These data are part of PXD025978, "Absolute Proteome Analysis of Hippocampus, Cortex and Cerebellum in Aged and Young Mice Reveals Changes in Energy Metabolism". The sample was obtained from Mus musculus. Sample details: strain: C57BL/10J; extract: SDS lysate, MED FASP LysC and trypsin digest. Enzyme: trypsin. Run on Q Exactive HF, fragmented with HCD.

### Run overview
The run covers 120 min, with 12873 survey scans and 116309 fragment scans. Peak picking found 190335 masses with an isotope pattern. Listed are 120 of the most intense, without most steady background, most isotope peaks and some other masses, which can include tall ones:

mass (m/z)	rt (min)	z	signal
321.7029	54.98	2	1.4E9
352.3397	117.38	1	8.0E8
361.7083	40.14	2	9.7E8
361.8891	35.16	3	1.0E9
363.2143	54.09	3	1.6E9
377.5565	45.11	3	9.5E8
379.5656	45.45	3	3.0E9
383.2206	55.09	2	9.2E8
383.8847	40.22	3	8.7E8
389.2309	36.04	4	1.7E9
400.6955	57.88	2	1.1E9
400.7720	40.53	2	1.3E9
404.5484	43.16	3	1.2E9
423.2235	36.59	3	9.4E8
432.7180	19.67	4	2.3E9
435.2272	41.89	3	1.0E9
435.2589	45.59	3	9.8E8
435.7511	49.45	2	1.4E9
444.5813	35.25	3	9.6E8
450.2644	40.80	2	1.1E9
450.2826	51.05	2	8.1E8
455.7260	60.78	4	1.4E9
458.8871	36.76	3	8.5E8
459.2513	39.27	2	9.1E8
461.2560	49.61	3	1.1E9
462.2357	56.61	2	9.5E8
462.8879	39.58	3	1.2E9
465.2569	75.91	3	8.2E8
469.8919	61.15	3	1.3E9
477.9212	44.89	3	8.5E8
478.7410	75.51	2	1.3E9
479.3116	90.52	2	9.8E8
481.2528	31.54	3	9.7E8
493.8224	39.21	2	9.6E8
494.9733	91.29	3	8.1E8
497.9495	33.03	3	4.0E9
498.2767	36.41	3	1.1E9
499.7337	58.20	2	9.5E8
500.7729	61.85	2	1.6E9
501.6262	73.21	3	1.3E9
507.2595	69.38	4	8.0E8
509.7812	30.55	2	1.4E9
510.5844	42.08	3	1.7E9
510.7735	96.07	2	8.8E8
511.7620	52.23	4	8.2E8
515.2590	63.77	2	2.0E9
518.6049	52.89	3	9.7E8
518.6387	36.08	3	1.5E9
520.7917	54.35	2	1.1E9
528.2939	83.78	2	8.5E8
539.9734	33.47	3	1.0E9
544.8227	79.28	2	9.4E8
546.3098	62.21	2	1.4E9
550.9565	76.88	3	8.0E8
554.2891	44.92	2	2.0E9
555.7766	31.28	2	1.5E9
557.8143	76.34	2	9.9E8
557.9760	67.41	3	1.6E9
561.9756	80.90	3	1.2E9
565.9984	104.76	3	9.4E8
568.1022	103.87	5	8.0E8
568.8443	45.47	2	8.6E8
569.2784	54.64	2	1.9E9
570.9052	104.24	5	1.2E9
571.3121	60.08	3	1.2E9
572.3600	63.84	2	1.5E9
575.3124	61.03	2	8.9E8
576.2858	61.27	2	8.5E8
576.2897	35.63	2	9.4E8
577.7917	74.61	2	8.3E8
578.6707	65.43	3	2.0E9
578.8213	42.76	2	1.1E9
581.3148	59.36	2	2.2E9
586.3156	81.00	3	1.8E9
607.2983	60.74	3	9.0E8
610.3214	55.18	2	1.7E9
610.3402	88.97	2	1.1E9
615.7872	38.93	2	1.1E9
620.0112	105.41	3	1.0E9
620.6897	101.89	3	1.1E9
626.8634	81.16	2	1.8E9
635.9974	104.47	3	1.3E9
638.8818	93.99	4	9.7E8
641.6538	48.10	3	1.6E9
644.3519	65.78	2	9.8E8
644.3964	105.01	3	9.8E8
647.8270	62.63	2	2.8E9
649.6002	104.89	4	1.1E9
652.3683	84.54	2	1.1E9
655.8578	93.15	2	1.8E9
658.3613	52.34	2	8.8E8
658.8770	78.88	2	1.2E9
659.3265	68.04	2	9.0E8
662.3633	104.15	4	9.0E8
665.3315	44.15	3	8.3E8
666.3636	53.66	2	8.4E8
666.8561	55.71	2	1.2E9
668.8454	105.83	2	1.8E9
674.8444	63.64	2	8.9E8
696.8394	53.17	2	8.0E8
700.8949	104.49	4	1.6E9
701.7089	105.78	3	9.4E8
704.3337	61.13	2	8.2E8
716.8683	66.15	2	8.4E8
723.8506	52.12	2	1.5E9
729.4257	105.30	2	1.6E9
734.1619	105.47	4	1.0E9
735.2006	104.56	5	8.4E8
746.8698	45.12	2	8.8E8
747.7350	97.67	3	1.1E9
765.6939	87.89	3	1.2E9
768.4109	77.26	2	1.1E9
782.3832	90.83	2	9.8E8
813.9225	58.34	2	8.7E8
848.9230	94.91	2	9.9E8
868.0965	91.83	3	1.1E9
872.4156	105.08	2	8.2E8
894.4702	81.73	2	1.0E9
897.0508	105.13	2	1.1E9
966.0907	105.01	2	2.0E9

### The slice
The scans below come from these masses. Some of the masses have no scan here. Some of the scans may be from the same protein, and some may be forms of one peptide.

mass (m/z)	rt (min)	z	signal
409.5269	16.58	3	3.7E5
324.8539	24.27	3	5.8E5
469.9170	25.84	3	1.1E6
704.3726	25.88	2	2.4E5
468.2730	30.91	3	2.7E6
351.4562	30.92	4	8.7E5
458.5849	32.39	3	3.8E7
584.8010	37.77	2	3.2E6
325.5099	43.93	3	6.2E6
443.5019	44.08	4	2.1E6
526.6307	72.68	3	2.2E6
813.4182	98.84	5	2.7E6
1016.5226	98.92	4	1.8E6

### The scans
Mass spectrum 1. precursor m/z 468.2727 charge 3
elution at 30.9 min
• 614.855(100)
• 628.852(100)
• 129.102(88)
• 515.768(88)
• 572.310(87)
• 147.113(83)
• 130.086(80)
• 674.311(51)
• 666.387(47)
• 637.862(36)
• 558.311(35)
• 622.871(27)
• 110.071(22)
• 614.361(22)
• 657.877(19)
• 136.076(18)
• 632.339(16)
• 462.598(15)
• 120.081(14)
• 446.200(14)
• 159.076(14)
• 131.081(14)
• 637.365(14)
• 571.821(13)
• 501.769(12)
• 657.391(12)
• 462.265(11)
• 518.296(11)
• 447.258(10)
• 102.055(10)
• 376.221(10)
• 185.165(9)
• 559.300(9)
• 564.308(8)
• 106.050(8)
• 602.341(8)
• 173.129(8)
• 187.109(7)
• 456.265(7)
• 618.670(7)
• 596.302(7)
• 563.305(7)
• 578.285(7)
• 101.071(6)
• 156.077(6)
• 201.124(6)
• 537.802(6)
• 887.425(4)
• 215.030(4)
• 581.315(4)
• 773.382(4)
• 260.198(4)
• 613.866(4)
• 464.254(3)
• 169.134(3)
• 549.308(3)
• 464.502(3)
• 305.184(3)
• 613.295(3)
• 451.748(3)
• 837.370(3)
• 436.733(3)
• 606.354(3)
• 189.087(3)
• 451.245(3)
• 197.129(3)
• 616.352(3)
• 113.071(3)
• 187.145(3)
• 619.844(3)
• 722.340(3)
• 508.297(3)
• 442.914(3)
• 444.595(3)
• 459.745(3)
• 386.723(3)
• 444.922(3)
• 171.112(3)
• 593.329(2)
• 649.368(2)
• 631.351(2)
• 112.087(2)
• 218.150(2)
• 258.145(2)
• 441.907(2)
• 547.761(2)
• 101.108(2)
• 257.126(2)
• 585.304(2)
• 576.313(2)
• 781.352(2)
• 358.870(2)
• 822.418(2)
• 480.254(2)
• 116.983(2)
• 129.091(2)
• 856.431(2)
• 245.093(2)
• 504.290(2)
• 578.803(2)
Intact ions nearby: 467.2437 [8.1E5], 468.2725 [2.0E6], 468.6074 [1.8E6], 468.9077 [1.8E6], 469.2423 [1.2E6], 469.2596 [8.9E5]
Candidate sequences:
#1 ASTLSRREELLK - high, 99%
From: Zinc finger CCCH domain-containing protein 18 (Zc3h18, Q0P678)
Peak annotations:
Imm-K 101.108
Imm-E 102.055
Imm-R-NH3 112.087
y1-H2O 129.102
y1-NH3 130.086
a2 131.081
y1 147.113
b2 159.076
internal-LS-CO 173.129
y3^2+ 187.145
internal-ST 189.087
internal-LS 201.124
y2 260.198
b7^2+ 386.723
y11^3+ 444.595
b8^2+ 451.245
b8^2+ iso1 451.748
p-H2O^3+ 462.265
p-NH3^3+ 462.598
b9^2+ 515.768
b10-H2O^2+ 563.305
b10^2+ 572.310
y10-H2O^2+ 613.866
y10-NH3^2+ 614.361
b11-H2O^2+ 619.844
y10^2+ 622.871
b11^2+ 628.852
y11-NH3^2+ 657.877
y11^2+ 666.387
Probable co-eluting peptide: SRSDIDVNAAASAK, 3+, precursor 468.91. Ions: y2 218.150, y3 305.184, y4 376.221, b4 446.200, y5 447.258, y6 518.296, y7 632.339, b6 674.311, b7 773.382, b8 887.425

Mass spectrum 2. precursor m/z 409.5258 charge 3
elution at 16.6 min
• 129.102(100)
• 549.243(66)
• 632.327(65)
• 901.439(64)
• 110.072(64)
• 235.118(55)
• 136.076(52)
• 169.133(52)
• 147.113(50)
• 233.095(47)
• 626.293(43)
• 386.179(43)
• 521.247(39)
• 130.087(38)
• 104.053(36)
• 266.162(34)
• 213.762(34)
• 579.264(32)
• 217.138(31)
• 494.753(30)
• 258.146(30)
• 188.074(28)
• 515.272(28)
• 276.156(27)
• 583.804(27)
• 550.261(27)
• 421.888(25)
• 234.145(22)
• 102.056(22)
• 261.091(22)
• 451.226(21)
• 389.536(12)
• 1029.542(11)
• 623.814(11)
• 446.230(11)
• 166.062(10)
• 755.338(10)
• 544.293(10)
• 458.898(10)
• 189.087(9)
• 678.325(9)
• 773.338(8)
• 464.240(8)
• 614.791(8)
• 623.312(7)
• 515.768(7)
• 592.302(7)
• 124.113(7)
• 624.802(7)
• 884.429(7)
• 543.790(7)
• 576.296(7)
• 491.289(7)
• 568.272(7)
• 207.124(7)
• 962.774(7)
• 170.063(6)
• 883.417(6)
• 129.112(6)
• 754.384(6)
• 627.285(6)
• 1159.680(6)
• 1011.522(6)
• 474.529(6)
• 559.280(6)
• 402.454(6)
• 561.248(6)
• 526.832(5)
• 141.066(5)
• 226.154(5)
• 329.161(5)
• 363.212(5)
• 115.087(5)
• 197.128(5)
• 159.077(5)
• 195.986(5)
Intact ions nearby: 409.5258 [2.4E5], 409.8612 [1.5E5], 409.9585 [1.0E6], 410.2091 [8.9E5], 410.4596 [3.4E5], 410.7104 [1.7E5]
Candidate sequences:
#1 RGDGYVDTESK - high, 99%
From: Selenoprotein W (Selenow, P63300)
Peak annotations:
Imm-E 102.056
y1-H2O 129.102
a1 129.112
y1-NH3 130.087
Imm-Y 136.076
y1 147.113
y2 234.145
b3 329.161
b4 386.179
y4-H2O 446.230
y4 464.240
a5 521.247
b5 549.243
y5-H2O 561.248
y5 579.264

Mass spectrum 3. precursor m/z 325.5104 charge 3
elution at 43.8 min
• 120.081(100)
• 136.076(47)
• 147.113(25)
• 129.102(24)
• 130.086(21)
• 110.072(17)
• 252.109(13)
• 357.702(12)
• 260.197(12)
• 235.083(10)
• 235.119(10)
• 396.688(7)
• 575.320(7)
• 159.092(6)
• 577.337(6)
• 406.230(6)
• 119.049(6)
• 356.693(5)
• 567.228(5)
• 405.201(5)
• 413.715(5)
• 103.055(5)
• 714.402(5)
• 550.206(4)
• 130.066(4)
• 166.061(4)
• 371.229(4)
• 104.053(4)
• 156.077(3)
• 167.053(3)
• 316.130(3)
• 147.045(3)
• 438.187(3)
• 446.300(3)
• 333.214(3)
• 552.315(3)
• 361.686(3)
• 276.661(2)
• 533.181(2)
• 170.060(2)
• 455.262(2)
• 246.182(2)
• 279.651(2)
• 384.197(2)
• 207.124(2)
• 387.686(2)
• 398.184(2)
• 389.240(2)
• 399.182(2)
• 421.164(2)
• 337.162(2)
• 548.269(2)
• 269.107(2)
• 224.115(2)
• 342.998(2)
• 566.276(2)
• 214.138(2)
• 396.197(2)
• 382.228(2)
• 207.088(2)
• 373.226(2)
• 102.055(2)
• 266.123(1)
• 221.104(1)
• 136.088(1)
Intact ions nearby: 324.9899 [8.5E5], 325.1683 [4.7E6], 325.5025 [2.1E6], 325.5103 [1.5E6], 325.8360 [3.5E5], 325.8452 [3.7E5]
Candidate sequences:
#1 YPHMLSVK - high, 99%
From: U6 snRNA-associated Sm-like protein LSm2 (Lsm2, O35900)
Peak annotations:
Imm-M 104.053
Imm-H 110.072
y1-H2O 129.102
y1-NH3 130.086
Imm-Y 136.076
y1 147.113
y2 246.182
y3 333.214
y6^2+ 357.702
b3 398.184
y7^2+ 406.230
y4 446.300
internal-PHMLS 566.276
y5 577.337
y6 714.402

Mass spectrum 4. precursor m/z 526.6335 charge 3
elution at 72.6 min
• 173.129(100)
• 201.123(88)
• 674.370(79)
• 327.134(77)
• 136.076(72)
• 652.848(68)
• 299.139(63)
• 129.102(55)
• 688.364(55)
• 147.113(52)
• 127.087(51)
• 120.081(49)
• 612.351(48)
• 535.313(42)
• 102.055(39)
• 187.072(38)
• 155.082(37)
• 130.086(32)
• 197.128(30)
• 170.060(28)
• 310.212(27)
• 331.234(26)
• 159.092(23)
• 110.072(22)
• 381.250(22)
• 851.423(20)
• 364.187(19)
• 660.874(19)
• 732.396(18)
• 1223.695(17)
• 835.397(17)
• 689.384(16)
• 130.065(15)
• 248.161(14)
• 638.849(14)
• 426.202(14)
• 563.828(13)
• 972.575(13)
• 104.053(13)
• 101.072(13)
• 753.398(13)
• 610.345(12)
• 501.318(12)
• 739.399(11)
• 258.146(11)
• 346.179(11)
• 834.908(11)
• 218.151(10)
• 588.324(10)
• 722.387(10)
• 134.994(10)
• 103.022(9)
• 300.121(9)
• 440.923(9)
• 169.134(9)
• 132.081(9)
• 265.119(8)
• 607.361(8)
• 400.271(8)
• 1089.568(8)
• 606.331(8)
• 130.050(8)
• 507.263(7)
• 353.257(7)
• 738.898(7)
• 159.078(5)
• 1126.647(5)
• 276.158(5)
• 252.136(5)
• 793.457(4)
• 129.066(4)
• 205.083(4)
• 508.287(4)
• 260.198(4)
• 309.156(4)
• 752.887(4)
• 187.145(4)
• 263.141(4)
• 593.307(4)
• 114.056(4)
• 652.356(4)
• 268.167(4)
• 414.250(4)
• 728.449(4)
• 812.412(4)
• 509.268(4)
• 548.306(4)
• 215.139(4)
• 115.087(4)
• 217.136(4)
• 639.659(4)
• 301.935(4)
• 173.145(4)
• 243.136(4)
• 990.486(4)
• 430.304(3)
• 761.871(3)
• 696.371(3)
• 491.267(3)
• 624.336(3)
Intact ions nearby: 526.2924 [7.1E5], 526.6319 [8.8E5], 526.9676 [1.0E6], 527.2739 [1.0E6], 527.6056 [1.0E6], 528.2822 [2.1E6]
Candidate sequences:
#1 SLGPPGPPFNITPRK - high, 99%
From: Myoferlin (Myof, Q69ZN7)
Peak annotations:
Imm-F 120.081
y1-H2O 129.102
y1-NH3 130.086
y1 147.113
a2 173.129
b2 201.123
internal-GPP 252.136
b3 258.146
internal-LGP 268.167
internal-GPPG 309.156
y3 400.271
y12^3+ 440.923
b6-H2O 491.267
y4 501.318
b6 509.268
y9^2+ 535.313
y10^2+ 563.828
b7-H2O 588.324
internal-PPGPPF 593.307
b7 606.331
y11^2+ 612.351
y12-NH3^2+ 652.356
y12^2+ 660.874
y13^2+ 689.384
y6 728.449
y8 972.575
y10 1126.647
y11 1223.695

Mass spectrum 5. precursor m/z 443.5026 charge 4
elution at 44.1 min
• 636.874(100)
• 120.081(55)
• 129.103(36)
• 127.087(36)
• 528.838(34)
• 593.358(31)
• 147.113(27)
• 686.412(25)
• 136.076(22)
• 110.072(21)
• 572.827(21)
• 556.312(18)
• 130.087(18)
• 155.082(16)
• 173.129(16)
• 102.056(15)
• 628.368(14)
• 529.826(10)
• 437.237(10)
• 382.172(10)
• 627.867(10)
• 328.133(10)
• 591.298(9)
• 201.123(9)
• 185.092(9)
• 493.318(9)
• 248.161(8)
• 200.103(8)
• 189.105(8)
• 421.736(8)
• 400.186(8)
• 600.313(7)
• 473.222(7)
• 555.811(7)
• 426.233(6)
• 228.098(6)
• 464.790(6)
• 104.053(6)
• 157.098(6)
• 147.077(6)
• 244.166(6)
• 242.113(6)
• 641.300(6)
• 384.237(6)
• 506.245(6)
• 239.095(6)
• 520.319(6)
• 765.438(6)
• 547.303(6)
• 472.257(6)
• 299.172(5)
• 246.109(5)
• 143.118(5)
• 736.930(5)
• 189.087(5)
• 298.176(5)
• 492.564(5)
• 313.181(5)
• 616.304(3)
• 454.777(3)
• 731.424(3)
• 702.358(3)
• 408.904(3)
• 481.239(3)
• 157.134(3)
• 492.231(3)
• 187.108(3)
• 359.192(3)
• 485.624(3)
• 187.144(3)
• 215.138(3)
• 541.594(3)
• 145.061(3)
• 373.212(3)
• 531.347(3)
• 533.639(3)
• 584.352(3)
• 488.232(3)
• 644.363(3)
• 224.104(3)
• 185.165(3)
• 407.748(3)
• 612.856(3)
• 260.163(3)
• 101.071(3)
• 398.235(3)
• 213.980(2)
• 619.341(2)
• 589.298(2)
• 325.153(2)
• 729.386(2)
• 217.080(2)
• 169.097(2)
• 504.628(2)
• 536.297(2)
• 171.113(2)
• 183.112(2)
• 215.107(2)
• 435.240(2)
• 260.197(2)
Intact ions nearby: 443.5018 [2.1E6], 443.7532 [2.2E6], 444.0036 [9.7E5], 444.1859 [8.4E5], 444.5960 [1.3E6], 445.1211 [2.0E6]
Candidate sequences:
#1 GPSGTVSEAQLARRITK - high, 99%
From: Myoferlin (Myof, Q69ZN7)
Peak annotations:
Imm-Q 101.071
Imm-E 102.056
a2 127.087
y1-H2O 129.103
y1-NH3 130.087
internal-SG 145.061
y1 147.113
b2 155.082
internal-PS-CO 157.098
internal-VS-H2O 169.097
internal-TV-CO 173.129
internal-TV-H2O 183.112
internal-PS 185.092
internal-VS 187.108
internal-IT-CO 187.144
internal-SE-CO 189.087
internal-AQ 200.103
internal-TV 201.123
internal-IT 215.138
internal-SE 217.080
b3-H2O 224.104
internal-SGT-H2O 228.098
b3 242.113
internal-SGT 246.109
y2 248.161
b5-H2O 382.172
b5 400.186
b6-H2O 481.239
y8^2+ 493.318
y9-NH3^2+ 520.319
y9^2+ 528.838
y10-H2O^2+ 584.352
y10^2+ 593.358
y11-H2O^2+ 627.867
y11-H2O^2+ iso1 628.368
y11^2+ 636.874
y12^2+ 686.412
y13^2+ 736.930
y14^2+ 765.438

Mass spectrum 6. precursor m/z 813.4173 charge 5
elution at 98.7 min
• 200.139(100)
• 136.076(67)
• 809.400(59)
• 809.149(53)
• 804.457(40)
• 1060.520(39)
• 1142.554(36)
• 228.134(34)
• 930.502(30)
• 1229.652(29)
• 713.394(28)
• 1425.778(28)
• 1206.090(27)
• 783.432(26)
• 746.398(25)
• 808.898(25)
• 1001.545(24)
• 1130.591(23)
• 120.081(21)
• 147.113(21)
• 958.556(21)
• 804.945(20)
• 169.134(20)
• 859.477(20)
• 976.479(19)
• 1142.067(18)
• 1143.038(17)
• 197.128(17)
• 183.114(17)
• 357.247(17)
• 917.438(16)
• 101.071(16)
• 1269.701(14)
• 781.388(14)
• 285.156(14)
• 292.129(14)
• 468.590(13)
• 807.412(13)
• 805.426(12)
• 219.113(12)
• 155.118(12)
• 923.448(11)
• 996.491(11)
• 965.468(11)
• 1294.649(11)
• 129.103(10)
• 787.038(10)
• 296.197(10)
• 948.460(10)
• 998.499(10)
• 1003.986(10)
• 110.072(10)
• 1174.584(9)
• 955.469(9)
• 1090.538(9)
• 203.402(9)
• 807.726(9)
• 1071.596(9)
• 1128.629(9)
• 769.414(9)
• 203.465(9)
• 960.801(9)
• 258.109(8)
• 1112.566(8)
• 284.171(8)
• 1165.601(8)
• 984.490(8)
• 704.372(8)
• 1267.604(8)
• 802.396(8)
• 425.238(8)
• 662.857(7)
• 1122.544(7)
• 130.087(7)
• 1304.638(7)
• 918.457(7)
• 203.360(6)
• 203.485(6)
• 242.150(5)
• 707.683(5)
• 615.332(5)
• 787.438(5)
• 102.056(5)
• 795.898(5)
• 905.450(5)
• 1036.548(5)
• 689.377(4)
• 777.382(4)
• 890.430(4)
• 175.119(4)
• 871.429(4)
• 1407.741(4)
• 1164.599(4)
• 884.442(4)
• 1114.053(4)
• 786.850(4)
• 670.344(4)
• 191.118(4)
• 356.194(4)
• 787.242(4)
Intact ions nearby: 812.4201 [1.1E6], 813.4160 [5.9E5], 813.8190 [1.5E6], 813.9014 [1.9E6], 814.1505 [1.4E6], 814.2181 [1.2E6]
Candidate sequences:
#1 NLGAYIIDSDHLGHRAYAPGGPAYQPVVEAFGTDILHK - fairly high, 90%
From: Bifunctional coenzyme A synthase (Coasy, Q9DBL7)
Peak annotations:
Imm-Q 101.071
Imm-E 102.056
Imm-H 110.072
Imm-F 120.081
y1-H2O 129.103
y1-NH3 130.087
Imm-Y 136.076
y1 147.113
a2 200.139
b2 228.134
internal-LGA 242.150
y2 284.171
b3 285.156
internal-GAY 292.129
internal-PVV 296.197
b4 356.194
internal-PVVE 425.238
y11^2+ 615.332
y13^2+ 713.394
y7 783.432
y8 930.502
b18^2+ 984.490
y9 1001.545
y10-H2O 1112.566
y10 1130.591
y22^2+ 1165.601
y11 1229.652
b12-H2O 1294.649
y13 1425.778

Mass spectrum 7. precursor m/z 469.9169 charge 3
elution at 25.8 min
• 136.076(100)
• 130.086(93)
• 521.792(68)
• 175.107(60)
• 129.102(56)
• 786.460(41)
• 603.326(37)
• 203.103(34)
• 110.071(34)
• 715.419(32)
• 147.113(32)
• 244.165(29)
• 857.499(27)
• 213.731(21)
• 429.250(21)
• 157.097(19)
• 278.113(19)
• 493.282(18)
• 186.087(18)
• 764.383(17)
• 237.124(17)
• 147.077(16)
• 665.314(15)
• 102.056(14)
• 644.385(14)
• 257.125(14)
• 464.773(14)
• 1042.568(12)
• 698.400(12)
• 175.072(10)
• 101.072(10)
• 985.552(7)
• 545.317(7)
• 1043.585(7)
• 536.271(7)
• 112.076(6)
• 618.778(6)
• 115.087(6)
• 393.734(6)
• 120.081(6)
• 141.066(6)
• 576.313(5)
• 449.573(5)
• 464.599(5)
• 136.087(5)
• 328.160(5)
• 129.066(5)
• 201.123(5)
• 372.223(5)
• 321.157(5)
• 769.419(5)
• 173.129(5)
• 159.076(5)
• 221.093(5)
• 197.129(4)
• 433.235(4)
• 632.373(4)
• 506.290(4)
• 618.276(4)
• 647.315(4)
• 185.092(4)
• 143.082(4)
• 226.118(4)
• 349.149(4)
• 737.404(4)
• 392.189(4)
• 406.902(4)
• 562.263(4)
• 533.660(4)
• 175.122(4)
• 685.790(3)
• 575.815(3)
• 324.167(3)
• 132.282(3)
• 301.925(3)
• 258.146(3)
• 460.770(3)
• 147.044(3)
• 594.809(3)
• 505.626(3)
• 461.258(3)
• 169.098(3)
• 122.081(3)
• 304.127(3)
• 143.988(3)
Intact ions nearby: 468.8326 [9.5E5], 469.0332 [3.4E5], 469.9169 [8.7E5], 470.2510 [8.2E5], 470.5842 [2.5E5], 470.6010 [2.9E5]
Candidate sequences:
#1 TTYGGAAAAVRQNK - high, 99%
From: Nuclear pore complex protein Nup153 (Nup153, E9Q3G8)
Peak annotations:
Imm-Q 101.072
internal-AA-CO 115.087
internal-GA 129.066
y1-H2O 129.102
y1-NH3 130.086
Imm-Y 136.076
internal-AA 143.082
y1 147.113
a2 175.107
b2-H2O 185.092
internal-GGA 186.087
b2 203.103
internal-YG 221.093
internal-GGAA 257.125
internal-YGG 278.113
internal-YGGA 349.149
y7^2+ 393.734
y8^2+ 429.250
y9^2+ 464.773
y10^2+ 493.282
y11^2+ 521.792
y4 545.317
y12-NH3^2+ 594.809
y12^2+ 603.326
y5 644.385
y6-NH3 698.400
y6 715.419
y7-NH3 769.419
y7 786.460
y8 857.499
y10 985.552
y11 1042.568

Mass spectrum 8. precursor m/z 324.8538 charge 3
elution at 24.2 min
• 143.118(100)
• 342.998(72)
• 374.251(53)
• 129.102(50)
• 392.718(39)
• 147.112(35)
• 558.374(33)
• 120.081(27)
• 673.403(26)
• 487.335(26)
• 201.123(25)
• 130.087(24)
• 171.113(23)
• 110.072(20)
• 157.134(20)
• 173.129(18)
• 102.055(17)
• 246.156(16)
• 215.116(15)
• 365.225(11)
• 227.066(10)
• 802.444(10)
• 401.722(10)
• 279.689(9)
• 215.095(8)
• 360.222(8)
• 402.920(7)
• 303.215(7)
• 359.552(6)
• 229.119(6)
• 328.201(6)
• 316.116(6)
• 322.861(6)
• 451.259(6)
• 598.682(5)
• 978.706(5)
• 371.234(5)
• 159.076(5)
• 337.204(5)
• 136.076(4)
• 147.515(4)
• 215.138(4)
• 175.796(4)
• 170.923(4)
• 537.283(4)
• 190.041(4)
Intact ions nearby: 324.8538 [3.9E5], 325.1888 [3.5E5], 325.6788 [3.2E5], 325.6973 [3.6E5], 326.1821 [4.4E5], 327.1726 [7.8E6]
Candidate sequences:
#1 AVEDAIARK - high, 99%
From: Zinc finger CCCH domain-containing protein 18 (Zc3h18, Q0P678)
Peak annotations:
Imm-E 102.055
y1-H2O 129.102
y1-NH3 130.087
a2 143.118
y1 147.112
b2 171.113
internal-VE-CO 201.123
internal-VE 229.119
y5^2+ 279.689
y2 303.215
internal-EDA 316.116
y6-H2O^2+ 328.201
y6^2+ 337.204
y3 374.251
y7-H2O^2+ 392.718
y7^2+ 401.722
y8^2+ 451.259
y4 487.335
y5 558.374
y6 673.403
y7 802.444

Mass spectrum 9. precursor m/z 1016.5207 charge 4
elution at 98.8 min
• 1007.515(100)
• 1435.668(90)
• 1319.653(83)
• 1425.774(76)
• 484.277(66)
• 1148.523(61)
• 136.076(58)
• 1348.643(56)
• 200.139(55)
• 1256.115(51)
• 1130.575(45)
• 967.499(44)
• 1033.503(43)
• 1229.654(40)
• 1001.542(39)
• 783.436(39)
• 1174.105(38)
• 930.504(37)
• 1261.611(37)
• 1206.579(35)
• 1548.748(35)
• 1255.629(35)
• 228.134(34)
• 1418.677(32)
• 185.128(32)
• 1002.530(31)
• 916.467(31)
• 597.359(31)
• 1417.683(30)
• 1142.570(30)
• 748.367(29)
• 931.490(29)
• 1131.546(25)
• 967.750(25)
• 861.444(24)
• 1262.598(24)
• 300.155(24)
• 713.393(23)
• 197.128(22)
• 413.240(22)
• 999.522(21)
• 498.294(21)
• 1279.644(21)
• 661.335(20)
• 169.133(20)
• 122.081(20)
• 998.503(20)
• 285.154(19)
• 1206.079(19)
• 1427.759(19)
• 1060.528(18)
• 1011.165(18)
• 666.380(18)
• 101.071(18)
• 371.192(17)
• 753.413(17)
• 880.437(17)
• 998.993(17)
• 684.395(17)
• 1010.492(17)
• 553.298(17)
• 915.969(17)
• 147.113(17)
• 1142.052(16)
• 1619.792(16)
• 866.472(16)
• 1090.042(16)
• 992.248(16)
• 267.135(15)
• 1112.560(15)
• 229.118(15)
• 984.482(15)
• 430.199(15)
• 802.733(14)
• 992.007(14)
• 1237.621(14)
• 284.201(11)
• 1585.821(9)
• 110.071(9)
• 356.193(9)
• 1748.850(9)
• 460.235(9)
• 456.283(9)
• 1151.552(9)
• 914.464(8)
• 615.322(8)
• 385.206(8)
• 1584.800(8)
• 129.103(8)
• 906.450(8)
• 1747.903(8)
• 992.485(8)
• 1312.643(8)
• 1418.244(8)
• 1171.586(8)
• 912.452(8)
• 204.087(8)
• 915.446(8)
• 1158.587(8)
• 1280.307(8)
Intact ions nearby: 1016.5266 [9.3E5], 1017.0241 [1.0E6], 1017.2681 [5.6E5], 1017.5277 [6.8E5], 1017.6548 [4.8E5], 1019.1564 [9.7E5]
The same neutral mass as scan 6, in a different charge state and at about the same time. Recurring here: that scan's y7, y8, y9, y10, y11, y11^2+, y13 and y13^2+.
Candidate sequences:
#1 NLGAYIIDSDHLGHRAYAPGGPAYQPVVEAFGTDILHK - fairly high, 90%
From: Bifunctional coenzyme A synthase (Coasy, Q9DBL7)
Peak annotations:
Imm-Q 101.071
Imm-H 110.071
y1-H2O 129.103
Imm-Y 136.076
y1 147.113
a2 200.139
b2 228.134
b3 285.154
internal-VEA 300.155
b4 356.193
y11^2+ 615.322
y13^2+ 713.393
y7 783.436
b26^3+ 912.452
y8 930.504
b18^2+ 984.482
y9 1001.542
b21^2+ 1090.042
y10-H2O 1112.560
y10 1130.575
b23^2+ 1174.105
y11 1229.654
b24^2+ 1255.629
b12 1312.643
b25^2+ 1319.653
b27^2+ 1417.683
y13 1425.774

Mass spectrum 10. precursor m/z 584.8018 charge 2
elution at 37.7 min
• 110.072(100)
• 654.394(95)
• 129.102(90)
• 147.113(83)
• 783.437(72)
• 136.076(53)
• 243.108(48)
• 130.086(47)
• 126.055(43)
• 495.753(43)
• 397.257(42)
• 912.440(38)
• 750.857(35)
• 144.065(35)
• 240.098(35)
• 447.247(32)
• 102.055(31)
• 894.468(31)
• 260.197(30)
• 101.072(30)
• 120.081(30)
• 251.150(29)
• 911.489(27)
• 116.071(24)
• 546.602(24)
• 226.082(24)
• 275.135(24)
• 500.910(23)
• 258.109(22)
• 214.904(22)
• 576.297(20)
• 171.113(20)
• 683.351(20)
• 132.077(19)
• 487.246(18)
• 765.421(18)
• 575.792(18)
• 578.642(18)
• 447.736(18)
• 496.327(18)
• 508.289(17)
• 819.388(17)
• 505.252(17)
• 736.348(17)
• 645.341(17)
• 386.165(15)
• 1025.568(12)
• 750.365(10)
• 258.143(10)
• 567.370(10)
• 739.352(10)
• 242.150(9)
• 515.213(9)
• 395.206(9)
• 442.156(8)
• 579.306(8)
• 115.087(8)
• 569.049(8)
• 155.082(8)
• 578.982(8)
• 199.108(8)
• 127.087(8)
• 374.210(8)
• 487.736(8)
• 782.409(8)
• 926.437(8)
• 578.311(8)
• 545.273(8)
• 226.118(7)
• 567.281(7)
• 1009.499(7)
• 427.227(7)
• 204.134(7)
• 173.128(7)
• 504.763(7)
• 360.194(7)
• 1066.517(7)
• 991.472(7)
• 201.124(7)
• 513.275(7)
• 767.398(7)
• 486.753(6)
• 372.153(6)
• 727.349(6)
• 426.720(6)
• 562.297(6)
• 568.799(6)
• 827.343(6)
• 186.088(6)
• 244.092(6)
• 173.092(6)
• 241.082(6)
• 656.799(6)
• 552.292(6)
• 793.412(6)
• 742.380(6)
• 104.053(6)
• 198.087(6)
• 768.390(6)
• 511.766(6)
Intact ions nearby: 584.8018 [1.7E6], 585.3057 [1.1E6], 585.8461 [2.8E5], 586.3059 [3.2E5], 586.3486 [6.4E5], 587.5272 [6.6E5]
Candidate sequences:
#1 (ac)-TNQESAVHLK - high, 99%
From: Isoform 1 of Cytosolic 5'-nucleotidase 3A (Nt5c3a, Q9D020-1)
Peak annotations:
Imm-Q 101.072
Imm-E 102.055
Imm-H 110.072
a1 116.071
y1-H2O 129.102
y1-NH3 130.086
b1 144.065
y1 147.113
internal-AV 171.113
b2-H2O 240.098
b2-NH3 241.082
internal-NQ 243.108
internal-HL 251.150
b2 258.109
internal-SAV 258.143
y2 260.197
internal-NQE 372.153
b3 386.165
internal-SAVH 395.206
y3 397.257
y8-H2O^2+ 447.247
y8-NH3^2+ 447.736
y4 496.327
y9-NH3^2+ 504.763
y9^2+ 513.275
b4 515.213
p-H2O^2+ 575.792
p-H2O^2+ iso1 576.297
y6 654.394
y7-H2O 765.421
y7 783.437
y8-NH3 894.468
y8 911.489

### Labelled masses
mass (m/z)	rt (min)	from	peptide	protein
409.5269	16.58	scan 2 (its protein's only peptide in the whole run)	RGDGYVDTESK	Selenow (rests on one peptide)
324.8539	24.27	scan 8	AVEDAIARK	Zc3h18
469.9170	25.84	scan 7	TTYGGAAAAVRQNK	Nup153
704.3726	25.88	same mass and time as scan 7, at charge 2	TTYGGAAAAVRQNK	Nup153
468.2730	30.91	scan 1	ASTLSRREELLK	Zc3h18
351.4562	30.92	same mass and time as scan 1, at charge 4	ASTLSRREELLK	Zc3h18
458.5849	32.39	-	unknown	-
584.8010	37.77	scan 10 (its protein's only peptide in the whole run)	(ac)-TNQESAVHLK	Nt5c3a (rests on one peptide)
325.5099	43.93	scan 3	YPHMLSVK	Lsm2
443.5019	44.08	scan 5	GPSGTVSEAQLARRITK	Myof
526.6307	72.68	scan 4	SLGPPGPPFNITPRK	Myof
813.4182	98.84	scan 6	NLGAYIIDSDHLGHRAYAPGGPAYQPVVEAFGTDILHK	Coasy
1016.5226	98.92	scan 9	NLGAYIIDSDHLGHRAYAPGGPAYQPVVEAFGTDILHK	Coasy

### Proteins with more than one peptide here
- Scans 1 and 8: 2 peptides of Zinc finger CCCH domain-containing protein 18 (Zc3h18, Q0P678). These scans cover residues 917-928 and 932-940 of its 948 residues.
- Scans 4 and 5: 2 peptides of Myoferlin (Myof, Q69ZN7). These scans cover residues 168-184 and 1757-1771 of its 2048 residues.